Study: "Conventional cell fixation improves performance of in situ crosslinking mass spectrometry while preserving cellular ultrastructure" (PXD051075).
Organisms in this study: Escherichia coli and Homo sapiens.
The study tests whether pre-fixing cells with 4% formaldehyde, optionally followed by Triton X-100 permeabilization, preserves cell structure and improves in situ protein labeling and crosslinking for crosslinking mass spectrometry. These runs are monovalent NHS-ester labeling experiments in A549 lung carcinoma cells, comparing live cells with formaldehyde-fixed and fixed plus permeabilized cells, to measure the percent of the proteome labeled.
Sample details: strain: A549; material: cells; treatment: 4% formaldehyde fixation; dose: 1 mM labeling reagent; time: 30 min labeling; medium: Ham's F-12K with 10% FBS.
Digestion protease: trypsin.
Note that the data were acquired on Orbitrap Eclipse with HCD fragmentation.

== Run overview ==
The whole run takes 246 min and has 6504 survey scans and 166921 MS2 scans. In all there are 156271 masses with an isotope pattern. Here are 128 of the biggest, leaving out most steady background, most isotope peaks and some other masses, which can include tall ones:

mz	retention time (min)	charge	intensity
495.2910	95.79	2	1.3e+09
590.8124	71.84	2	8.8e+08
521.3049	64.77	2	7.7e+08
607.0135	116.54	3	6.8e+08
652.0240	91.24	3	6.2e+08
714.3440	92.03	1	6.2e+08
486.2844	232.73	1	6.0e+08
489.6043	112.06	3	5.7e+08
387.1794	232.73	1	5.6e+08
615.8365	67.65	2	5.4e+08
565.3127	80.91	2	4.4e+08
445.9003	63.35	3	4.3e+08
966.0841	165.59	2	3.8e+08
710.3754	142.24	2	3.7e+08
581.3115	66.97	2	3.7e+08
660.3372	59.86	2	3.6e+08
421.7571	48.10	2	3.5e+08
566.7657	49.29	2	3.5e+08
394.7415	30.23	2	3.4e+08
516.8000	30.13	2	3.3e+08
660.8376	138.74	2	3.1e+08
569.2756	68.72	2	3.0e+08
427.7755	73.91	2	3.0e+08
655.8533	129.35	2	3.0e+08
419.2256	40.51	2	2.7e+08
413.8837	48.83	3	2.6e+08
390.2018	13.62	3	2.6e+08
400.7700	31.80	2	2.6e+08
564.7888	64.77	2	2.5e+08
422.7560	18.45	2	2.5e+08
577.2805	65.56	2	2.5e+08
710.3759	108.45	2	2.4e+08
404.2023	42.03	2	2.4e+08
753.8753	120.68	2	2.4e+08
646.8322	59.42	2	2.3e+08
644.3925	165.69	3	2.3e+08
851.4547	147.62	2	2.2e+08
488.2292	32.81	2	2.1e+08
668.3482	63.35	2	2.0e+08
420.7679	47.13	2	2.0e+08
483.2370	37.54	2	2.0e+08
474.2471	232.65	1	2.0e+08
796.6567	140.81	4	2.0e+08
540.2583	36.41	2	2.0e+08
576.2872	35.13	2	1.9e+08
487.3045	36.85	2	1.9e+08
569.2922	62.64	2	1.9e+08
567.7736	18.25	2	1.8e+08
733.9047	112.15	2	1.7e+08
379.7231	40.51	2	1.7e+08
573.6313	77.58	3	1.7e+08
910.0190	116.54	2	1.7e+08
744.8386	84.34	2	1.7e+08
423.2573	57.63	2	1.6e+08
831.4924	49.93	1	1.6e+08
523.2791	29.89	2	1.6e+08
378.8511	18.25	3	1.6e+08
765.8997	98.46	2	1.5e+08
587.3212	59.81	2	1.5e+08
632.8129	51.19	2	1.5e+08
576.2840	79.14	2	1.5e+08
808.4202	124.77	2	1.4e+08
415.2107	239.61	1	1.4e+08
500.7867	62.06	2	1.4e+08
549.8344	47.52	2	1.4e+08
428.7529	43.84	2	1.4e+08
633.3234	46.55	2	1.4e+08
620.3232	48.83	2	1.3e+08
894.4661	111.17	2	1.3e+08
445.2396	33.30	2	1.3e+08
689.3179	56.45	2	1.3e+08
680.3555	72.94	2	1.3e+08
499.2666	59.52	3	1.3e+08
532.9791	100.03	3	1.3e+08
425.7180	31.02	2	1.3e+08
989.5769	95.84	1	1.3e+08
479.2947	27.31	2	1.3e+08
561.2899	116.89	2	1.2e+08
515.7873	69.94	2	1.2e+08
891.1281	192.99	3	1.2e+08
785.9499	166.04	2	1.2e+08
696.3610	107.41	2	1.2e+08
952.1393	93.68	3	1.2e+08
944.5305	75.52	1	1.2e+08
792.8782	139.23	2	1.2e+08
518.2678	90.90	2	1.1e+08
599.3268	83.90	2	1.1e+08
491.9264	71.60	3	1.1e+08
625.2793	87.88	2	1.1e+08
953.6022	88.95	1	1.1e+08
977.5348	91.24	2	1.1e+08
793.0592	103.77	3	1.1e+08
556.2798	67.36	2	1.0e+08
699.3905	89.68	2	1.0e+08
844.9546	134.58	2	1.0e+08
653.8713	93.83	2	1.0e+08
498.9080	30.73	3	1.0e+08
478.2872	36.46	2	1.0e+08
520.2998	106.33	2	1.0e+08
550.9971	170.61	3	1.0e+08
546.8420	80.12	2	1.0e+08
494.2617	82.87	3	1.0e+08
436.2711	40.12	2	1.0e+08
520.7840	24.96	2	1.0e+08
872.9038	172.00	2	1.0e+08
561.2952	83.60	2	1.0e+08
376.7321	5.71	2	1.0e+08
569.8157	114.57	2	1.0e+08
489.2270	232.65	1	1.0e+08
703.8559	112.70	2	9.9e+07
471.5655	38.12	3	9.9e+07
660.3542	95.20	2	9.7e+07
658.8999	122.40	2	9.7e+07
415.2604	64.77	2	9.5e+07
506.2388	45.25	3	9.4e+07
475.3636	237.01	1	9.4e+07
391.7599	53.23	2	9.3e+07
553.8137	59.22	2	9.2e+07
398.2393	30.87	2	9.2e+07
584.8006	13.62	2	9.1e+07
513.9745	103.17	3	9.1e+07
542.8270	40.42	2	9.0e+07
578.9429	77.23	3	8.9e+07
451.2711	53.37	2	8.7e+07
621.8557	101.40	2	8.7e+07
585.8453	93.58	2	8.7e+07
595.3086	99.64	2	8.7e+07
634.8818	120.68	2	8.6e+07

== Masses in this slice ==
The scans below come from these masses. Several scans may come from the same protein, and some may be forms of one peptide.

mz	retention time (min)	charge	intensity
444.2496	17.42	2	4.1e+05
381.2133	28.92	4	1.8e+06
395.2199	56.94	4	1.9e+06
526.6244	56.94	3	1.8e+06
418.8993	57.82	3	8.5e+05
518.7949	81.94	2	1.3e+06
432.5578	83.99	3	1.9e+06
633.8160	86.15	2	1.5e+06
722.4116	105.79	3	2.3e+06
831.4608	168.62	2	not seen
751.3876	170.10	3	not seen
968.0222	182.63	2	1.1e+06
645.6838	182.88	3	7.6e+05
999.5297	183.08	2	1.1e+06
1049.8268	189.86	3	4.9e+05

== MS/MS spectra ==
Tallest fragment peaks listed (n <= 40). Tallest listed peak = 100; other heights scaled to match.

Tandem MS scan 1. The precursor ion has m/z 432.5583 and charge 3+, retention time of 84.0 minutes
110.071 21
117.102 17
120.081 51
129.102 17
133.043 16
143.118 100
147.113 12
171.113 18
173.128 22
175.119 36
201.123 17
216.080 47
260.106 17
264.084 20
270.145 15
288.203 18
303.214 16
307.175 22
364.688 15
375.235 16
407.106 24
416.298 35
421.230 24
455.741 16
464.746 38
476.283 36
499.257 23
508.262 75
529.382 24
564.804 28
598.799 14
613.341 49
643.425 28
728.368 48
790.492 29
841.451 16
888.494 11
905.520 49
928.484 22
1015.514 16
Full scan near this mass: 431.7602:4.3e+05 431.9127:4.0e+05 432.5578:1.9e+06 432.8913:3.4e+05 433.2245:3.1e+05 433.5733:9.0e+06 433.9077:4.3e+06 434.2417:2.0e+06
Top hit: VC[Carbamidomethyl]MDFNIIRK
Estimated confidence: 99%
Runners-up: none found
Source protein: Isoleucine--tRNA ligase, cytoplasmic (IARS1, P41252)
Fragment assignments: 120.081 imm F; 129.102 y1-H2O; 133.043 imm C(cam); 147.113 y1; 260.106 b2; 303.214 y2; 407.106 internal C[Carbamidomethyl]MD; 416.298 y3; 529.382 y4; 598.799 y9^2+; 643.425 y5; 790.492 y6; 888.494 y7-NH3; 905.520 y7

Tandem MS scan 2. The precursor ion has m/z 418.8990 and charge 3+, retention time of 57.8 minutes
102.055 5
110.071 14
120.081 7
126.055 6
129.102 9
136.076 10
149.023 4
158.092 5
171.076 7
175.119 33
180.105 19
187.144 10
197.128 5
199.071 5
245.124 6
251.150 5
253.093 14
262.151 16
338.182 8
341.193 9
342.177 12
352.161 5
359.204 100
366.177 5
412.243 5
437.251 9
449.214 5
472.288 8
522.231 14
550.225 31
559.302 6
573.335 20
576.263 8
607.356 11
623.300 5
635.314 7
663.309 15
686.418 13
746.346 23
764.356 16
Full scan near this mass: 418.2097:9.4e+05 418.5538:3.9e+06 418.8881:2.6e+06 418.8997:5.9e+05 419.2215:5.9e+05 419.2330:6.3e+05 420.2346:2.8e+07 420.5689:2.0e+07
Top hit: QLYDKGLVYR
Estimated confidence: 90%
Runners-up: none found
Source protein: Isoleucine--tRNA ligase, cytoplasmic (IARS1, P41252)
Fragment assignments: 136.076 imm Y; 158.092 y1-NH3; 175.119 y1; 338.182 y2; 437.251 y3; 607.356 y5
Probable co-eluting peptide: ESVDHLTIPSR (3+), giving 262.151 y2; 359.204 y3; 472.288 y4; 573.335 y5; 686.418 y6

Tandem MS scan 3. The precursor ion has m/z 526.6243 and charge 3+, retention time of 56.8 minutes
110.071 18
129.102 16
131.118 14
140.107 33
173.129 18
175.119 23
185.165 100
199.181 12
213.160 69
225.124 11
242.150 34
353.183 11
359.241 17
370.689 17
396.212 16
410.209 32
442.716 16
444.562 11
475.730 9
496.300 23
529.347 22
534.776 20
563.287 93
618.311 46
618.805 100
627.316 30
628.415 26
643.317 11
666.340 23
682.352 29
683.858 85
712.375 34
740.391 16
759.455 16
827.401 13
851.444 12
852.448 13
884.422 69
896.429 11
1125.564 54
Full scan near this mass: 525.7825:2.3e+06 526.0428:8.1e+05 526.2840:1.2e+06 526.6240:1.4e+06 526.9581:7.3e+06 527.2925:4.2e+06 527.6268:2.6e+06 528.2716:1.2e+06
Top hit: LRAEPDHMVLGK[Propionyl]R
Estimated confidence: 90%
Runners-up: none found
Source protein: Isoleucine--tRNA ligase, cytoplasmic (IARS1, P41252)
Fragment assignments: 110.071 imm H; 175.119 y1; 359.241 y2; 410.209 b7^2+; 475.730 b8^2+; 529.347 y4; 628.415 y5; 682.352 b6; 759.455 y6

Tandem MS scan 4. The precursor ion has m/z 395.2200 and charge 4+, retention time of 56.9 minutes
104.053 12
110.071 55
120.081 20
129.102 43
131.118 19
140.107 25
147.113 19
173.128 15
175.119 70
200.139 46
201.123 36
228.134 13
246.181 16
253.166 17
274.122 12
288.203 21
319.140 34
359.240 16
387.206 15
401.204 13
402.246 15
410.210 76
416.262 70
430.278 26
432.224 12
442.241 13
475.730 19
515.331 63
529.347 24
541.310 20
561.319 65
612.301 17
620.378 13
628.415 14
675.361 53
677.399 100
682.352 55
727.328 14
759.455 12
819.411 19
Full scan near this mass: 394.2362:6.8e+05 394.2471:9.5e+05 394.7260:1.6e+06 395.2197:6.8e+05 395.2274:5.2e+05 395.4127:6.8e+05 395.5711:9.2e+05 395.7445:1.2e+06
The same neutral mass as scan 3, at another charge and at about the same time. Shared peaks include that scan's b6, b7^2+, b8^2+, y1, y2, y4, y5 and y6.
Top hit: LRAEPDHMVLGK[Propionyl]R
Estimated confidence: 90%
Runners-up: none found
Source protein: Isoleucine--tRNA ligase, cytoplasmic (IARS1, P41252)
Fragment assignments: 104.053 imm M; 110.071 imm H; 175.119 y1; 253.166 b2-NH3; 359.240 y2; 401.204 b7-H2O^2+; 410.210 b7^2+; 416.262 y3; 475.730 b8^2+; 529.347 y4; 628.415 y5; 682.352 b6; 759.455 y6; 819.411 b7

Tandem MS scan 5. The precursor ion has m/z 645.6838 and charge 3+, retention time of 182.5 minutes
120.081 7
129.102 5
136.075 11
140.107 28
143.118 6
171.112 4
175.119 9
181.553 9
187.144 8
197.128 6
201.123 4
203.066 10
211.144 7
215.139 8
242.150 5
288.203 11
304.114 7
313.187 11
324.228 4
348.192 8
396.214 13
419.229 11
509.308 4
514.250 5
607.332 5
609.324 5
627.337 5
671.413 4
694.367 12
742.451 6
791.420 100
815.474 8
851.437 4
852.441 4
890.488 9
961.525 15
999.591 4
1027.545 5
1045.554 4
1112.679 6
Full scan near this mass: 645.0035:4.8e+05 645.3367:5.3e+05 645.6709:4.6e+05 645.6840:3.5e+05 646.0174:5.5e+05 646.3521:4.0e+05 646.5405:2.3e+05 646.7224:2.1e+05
Top hit: SDTPLIYK[Propionyl]AVPSWFVR
Estimated confidence: 90%
Runners-up: none found
Source protein: Isoleucine--tRNA ligase, cytoplasmic (IARS1, P41252)
Fragment assignments: 120.081 imm F; 136.075 imm Y; 143.118 internal AV-CO; 171.112 internal AV; 175.119 y1; 197.128 internal VP; 203.066 b2; 211.144 internal PL; 304.114 b3; 324.228 internal PLI; 348.192 internal YK[Propionyl]; 396.214 y6^2+; 419.229 internal YK[Propionyl]A; 514.250 b5; 607.332 y4; 609.324 b6-H2O; 627.337 b6; 671.413 internal PLIYK[Propionyl]; 694.367 y5; 742.451 internal PLIYK[Propionyl]A; 791.420 y6; 890.488 y7; 961.525 y8; 1027.545 b9-H2O; 1045.554 b9

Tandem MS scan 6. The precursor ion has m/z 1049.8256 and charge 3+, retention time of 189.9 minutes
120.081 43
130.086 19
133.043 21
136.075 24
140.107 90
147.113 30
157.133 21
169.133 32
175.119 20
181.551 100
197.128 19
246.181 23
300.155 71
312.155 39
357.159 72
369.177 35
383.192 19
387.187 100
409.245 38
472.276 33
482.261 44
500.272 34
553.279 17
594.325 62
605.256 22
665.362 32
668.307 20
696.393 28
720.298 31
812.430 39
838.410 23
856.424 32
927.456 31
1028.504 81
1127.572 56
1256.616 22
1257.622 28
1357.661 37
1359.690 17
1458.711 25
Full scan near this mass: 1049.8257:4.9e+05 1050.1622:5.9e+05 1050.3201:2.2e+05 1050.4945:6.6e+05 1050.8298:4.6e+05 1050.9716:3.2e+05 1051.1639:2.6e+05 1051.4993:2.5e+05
Top hit: K[Propionyl]DSLPVC[Carbamidomethyl]PVDASGC[Carbamidomethyl]FTTEVTDFAGQYVK
Estimated confidence: 75%
Runners-up: [Propionyl]-KDSLPVC[Carbamidomethyl]PVDASGC[Carbamidomethyl]FTTEVTDFAGQYVK, 10%
The site of the modification is ambiguous.
Source protein: Isoleucine--tRNA ligase, cytoplasmic (IARS1, P41252)
Fragment assignments, assuming the first: 120.081 imm F; 130.086 y1-NH3; 133.043 imm C(cam); 136.075 imm Y; 147.113 y1; 157.133 a1; 169.133 internal PV-CO; 197.128 internal PV; 246.181 y2; 300.155 b2; 312.155 internal PVD; 357.159 internal PVC[Carbamidomethyl]; 369.177 b3-H2O; 383.192 internal PVDA; 387.187 b3; 409.245 y3; 472.276 a4; 482.261 b4-H2O; 500.272 b4; 553.279 internal PVC[Carbamidomethyl]PV; 594.325 y5; 665.362 y6; 668.307 internal PVC[Carbamidomethyl]PVD; 696.393 b6; 812.430 y7; 838.410 b7-H2O; 856.424 b7; 927.456 y8; 1028.504 y9; 1127.572 y10; 1256.616 y11; 1257.622 y11 iso1; 1357.661 y12; 1458.711 y13

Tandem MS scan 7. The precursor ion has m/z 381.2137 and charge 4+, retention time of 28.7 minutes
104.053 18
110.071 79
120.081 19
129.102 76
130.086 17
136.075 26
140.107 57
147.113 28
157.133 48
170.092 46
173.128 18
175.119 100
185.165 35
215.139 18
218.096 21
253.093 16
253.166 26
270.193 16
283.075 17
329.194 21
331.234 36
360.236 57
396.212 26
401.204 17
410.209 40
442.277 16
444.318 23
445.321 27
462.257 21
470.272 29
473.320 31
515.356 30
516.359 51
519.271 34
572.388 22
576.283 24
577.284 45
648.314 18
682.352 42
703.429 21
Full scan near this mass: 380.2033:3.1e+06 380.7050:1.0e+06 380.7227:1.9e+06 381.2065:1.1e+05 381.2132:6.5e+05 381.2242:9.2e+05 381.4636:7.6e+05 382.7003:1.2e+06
Compared with scan 4, this peptide measures about 56.03 Da lighter. The peaks in common include scan 4's b6, b7^2+ and y1. Moved by the same mass: scan 4's y3 to 360.236, y4 to 473.320, y5 to 572.388, y6 to 703.429.
Top hit: LRAEPDHMVLGKR
Estimated confidence: 99%
Runners-up: none found
Source protein: Isoleucine--tRNA ligase, cytoplasmic (IARS1, P41252)
Fragment assignments: 104.053 imm M; 110.071 imm H; 175.119 y1; 253.166 b2-NH3; 270.193 b2; 360.236 y3; 401.204 b7-H2O^2+; 410.209 b7^2+; 442.277 a4; 470.272 b4; 473.320 y4; 572.388 y5; 682.352 b6; 703.429 y6

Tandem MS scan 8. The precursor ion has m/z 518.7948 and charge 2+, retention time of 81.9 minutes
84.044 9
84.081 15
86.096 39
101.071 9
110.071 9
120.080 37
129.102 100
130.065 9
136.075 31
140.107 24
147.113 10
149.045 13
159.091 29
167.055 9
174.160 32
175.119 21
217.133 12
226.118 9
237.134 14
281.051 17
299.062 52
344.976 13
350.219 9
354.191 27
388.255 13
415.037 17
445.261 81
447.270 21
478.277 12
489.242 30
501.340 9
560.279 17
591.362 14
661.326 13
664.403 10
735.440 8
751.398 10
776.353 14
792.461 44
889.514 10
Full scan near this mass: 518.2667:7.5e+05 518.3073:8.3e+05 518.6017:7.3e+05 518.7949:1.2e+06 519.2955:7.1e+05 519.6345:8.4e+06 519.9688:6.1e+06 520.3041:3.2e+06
Top hit: FPGAYLK[Propionyl]GK
Estimated confidence: 90%
Runners-up: none found
Source protein: Isoleucine--tRNA ligase, cytoplasmic (IARS1, P41252)
Fragment assignments: 84.081 imm K-NH3; 86.096 imm L/I; 120.080 imm F; 129.102 y1-H2O; 136.075 imm Y; 147.113 y1; 217.133 a2; 226.118 internal PGA; 388.255 y3; 445.261 y8^2+; 501.340 y4; 664.403 y5; 735.440 y6; 792.461 y7; 889.514 y8

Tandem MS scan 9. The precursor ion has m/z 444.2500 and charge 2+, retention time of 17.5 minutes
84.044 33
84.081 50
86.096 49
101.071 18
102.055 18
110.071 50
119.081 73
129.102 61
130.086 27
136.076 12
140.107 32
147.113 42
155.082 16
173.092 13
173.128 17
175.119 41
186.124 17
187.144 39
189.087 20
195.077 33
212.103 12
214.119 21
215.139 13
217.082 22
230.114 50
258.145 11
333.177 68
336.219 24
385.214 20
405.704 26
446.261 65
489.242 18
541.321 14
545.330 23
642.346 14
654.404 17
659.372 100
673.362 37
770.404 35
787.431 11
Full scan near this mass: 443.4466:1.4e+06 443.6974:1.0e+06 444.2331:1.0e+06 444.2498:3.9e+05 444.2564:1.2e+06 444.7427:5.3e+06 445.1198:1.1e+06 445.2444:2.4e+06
Top hit: TLK[Propionyl]EQGR
Estimated confidence: 55%
Runners-up: other, 45%
Source protein: Isoleucine--tRNA ligase, cytoplasmic (IARS1, P41252), if the peptide is right
Fragment assignments: 84.044 imm E-H2O; 86.096 imm L/I; 101.071 imm Q; 102.055 imm E; 175.119 y1; 187.144 a2; 215.139 b2; 385.214 y6-NH3^2+; 489.242 y4; 673.362 y5

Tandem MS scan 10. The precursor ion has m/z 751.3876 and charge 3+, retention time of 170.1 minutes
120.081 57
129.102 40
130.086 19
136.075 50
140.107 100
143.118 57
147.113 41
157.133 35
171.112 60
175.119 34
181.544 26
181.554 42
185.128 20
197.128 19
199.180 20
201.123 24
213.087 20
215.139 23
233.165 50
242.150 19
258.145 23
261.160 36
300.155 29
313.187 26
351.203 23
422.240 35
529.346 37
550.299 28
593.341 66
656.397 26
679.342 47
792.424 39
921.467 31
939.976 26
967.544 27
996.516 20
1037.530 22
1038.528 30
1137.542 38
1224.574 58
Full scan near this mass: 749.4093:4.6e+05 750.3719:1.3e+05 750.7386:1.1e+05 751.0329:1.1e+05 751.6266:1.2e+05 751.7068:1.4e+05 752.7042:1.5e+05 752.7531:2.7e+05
Top hit: AVMTSIK[Propionyl]QLSSEELEQFQK
Estimated confidence: 85%
Runners-up: other, 15%
Source protein: Isoleucine--tRNA ligase, cytoplasmic (IARS1, P41252)
Fragment assignments: 120.081 imm F; 129.102 y1-H2O; 130.086 y1-NH3; 143.118 a2; 147.113 y1; 171.112 b2; 258.145 y2-NH3; 422.240 y3; 550.299 y4; 679.342 y5; 792.424 y6; 921.467 y7; 1137.542 y9; 1224.574 y10

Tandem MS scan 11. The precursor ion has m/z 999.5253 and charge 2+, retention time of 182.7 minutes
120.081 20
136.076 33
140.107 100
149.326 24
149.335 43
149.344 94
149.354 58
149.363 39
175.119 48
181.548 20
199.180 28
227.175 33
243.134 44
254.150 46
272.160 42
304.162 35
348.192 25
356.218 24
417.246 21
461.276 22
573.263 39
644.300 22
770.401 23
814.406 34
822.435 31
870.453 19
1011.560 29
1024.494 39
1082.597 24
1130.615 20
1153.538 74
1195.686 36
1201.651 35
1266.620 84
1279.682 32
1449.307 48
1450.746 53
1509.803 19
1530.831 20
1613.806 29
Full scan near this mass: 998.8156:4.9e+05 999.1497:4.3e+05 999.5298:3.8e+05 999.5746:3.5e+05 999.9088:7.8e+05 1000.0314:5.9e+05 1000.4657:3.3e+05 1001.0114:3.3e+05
Top hit: LSALYK[Propionyl]LESDYEILER
Estimated confidence: 90%
Runners-up: none found
Source protein: Isoleucine--tRNA ligase, cytoplasmic (IARS1, P41252)
Fragment assignments: 136.076 imm Y; 175.119 y1; 254.150 b3-H2O; 272.160 b3; 304.162 y2; 348.192 internal ALY; 356.218 internal EIL; 417.246 y3; 461.276 internal LYK[Propionyl]; 822.435 y6; 1024.494 y8; 1153.538 y9; 1266.620 y10; 1450.746 y11; 1613.806 y12

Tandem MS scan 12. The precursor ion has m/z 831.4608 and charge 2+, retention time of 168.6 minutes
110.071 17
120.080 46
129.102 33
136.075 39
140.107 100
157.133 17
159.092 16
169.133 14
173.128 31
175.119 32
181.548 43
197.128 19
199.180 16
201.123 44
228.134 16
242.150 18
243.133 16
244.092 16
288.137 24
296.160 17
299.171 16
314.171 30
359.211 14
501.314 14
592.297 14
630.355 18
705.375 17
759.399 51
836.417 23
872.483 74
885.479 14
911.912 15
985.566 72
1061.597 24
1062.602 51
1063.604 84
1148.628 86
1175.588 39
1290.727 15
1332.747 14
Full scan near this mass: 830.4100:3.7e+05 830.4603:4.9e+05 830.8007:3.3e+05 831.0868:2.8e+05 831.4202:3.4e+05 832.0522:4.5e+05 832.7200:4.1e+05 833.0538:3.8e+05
Top hit: SLEK[Propionyl]YIIEELNVR
Estimated confidence: 90%
Runners-up: none found
Source protein: Isoleucine--tRNA ligase, cytoplasmic (IARS1, P41252)
Fragment assignments: 136.075 imm Y; 173.128 a2; 175.119 y1; 201.123 b2; 501.314 y4; 630.355 y5; 759.399 y6; 872.483 y7; 985.566 y8; 1148.628 y9; 1332.747 y10

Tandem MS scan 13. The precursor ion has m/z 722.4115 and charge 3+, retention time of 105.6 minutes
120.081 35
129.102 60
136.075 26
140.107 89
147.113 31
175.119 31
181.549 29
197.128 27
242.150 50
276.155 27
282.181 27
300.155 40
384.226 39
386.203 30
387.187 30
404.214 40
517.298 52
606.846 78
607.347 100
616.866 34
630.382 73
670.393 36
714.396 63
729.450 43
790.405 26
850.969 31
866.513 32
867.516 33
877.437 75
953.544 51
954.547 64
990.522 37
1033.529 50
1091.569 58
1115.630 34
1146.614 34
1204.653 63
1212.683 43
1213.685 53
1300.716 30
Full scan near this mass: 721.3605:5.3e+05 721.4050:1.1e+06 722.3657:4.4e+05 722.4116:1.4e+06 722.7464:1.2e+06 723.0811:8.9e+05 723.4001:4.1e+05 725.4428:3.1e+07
Top hit: APLKPYPVSPSDK[Propionyl]VLIQEK
Estimated confidence: 90%
Runners-up: none found
Source protein: Isoleucine--tRNA ligase, cytoplasmic (IARS1, P41252)
Fragment assignments: 129.102 y1-H2O; 136.075 imm Y; 147.113 y1; 197.128 b4-NH3^2+; 276.155 y2; 282.181 b3; 384.226 b7^2+; 386.203 y3-H2O; 387.187 y3-NH3; 404.214 y3; 517.298 y4; 606.846 y10^2+; 607.347 y10^2+ iso1; 630.382 y5; 670.393 b6; 729.450 y6; 866.513 b8; 867.516 b8 iso1; 953.544 b9; 1115.630 y9; 1212.683 y10; 1213.685 y10 iso1

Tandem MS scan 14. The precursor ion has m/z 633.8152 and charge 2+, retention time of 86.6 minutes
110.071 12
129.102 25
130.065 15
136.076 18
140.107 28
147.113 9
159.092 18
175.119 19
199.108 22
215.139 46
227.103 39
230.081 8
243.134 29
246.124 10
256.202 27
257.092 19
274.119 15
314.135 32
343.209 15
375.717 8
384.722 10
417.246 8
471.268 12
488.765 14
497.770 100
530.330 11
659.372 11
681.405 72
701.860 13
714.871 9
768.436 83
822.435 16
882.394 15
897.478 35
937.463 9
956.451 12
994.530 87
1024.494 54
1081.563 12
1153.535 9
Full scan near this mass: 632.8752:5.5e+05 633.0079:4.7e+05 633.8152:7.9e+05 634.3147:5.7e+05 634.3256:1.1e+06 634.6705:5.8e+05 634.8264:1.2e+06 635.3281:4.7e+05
Compared with scan 11, this peptide measures about 731.42 Da lighter. Shared peaks include that scan's y1, y3, y6, y8 and y9.
Top hit: LESDYEILER
Estimated confidence: 99%
Runners-up: none found
Source protein: Isoleucine--tRNA ligase, cytoplasmic (IARS1, P41252)
Fragment assignments: 136.076 imm Y; 175.119 y1; 215.139 a2; 243.134 b2; 417.246 y3; 530.330 y4; 659.372 y5; 822.435 y6; 937.463 y7; 1024.494 y8; 1153.535 y9
Probable co-eluting peptide: WSPESPLQAPR (2+), giving 274.119 b2; 343.209 y3; 471.268 y4; 681.405 y6; 768.436 y7; 897.478 y8; 994.530 y9; 1081.563 y10

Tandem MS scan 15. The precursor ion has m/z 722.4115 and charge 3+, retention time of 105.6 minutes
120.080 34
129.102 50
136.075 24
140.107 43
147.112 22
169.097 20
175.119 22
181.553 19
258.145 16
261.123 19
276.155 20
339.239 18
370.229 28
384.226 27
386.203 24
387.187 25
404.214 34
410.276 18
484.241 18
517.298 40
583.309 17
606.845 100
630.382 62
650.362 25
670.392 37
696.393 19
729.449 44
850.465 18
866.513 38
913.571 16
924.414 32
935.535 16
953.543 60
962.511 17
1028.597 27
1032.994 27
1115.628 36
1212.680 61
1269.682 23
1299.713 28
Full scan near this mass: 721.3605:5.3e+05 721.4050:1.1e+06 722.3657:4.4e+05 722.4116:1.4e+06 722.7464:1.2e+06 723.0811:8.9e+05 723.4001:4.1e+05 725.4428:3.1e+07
The same precursor as scan 13 and at about the same time. Shared peaks include that scan's y2, y3, y4, y5, y6, y9, y10 and y10^2+.
Top hit: APLKPYPVSPSDK[Propionyl]VLIQEK
Estimated confidence: 90%
Runners-up: none found
Source protein: Isoleucine--tRNA ligase, cytoplasmic (IARS1, P41252)
Fragment assignments: 129.102 y1-H2O; 136.075 imm Y; 147.112 y1; 169.097 b2; 258.145 y2-H2O; 261.123 internal PY; 276.155 y2; 339.239 internal PLK; 384.226 b7^2+; 386.203 y3-H2O; 387.187 y3-NH3; 404.214 y3; 410.276 b4; 484.241 internal PSDK[Propionyl]; 517.298 y4; 583.309 internal PSDK[Propionyl]V; 606.845 y10^2+; 630.382 y5; 650.362 y11^2+; 670.392 b6; 696.393 internal PSDK[Propionyl]VL; 729.449 y6; 866.513 b8; 913.571 y7; 935.535 b9-H2O; 953.543 b9; 1028.597 y8; 1115.628 y9; 1212.680 y10; 1299.713 y11

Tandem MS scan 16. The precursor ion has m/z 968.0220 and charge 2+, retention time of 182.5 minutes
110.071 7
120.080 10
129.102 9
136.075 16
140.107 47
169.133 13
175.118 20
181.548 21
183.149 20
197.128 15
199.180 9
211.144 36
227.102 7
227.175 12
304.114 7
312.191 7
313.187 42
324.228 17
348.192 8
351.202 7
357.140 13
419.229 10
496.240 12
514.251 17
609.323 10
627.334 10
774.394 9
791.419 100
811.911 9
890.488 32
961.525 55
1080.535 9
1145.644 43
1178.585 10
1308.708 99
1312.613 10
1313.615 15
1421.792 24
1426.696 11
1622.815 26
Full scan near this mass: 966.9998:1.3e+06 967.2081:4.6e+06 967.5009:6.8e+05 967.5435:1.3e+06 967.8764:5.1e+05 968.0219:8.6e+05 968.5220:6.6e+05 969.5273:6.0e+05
Same neutral mass as scan 5, in a different charge state and at about the same time. Shared peaks include that scan's b3, b5, b6, y1, y6, y7 and y8.
Top hit: SDTPLIYK[Propionyl]AVPSWFVR
Estimated confidence: 90%
Runners-up: none found
Source protein: Isoleucine--tRNA ligase, cytoplasmic (IARS1, P41252)
Fragment assignments: 120.080 imm F; 136.075 imm Y; 169.133 internal VP-CO; 175.118 y1; 183.149 internal PL-CO; 197.128 internal VP; 199.180 internal LI-CO; 211.144 internal PL; 227.175 internal LI; 304.114 b3; 312.191 internal TPL; 324.228 internal PLI; 348.192 internal YK[Propionyl]; 419.229 internal YK[Propionyl]A; 496.240 b5-H2O; 514.251 b5; 609.323 b6-H2O; 627.334 b6; 774.394 y6-NH3; 791.419 y6; 890.488 y7; 961.525 y8; 1145.644 y9; 1308.708 y10; 1421.792 y11

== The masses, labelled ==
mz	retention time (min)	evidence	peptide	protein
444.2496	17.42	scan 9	TLK[Propionyl]EQGR (uncertain)	IARS1, if the peptide is right
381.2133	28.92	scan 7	LRAEPDHMVLGKR	IARS1
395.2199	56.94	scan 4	LRAEPDHMVLGK[Propionyl]R	IARS1
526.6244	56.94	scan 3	LRAEPDHMVLGK[Propionyl]R	IARS1
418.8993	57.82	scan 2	QLYDKGLVYR	IARS1
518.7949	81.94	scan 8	FPGAYLK[Propionyl]GK	IARS1
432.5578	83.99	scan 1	VC[Carbamidomethyl]MDFNIIRK	IARS1
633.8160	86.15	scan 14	LESDYEILER	IARS1
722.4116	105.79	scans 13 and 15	APLKPYPVSPSDK[Propionyl]VLIQEK	IARS1
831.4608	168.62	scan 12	SLEK[Propionyl]YIIEELNVR	IARS1
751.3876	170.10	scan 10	AVMTSIK[Propionyl]QLSSEELEQFQK	IARS1
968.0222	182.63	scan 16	SDTPLIYK[Propionyl]AVPSWFVR	IARS1
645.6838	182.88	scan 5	SDTPLIYK[Propionyl]AVPSWFVR	IARS1
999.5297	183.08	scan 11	LSALYK[Propionyl]LESDYEILER	IARS1
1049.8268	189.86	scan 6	K[Propionyl]DSLPVC[Carbamidomethyl]PVDASGC[Carbamidomethyl]FTTEVTDFAGQYVK (site uncertain)	IARS1

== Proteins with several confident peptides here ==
- Scans 1, 2, 3, 4, 5, 6, 7, 8, 10, 11, 12, 13, 14, 15 and 16: 11 peptides of Isoleucine--tRNA ligase, cytoplasmic (IARS1, P41252). These scans cover residues 165-174, 263-287, 335-371, 403-418, 865-877, 892-904, 911-929 and 1039-1057 of its 1262 residues. Scan 9 may belong here too.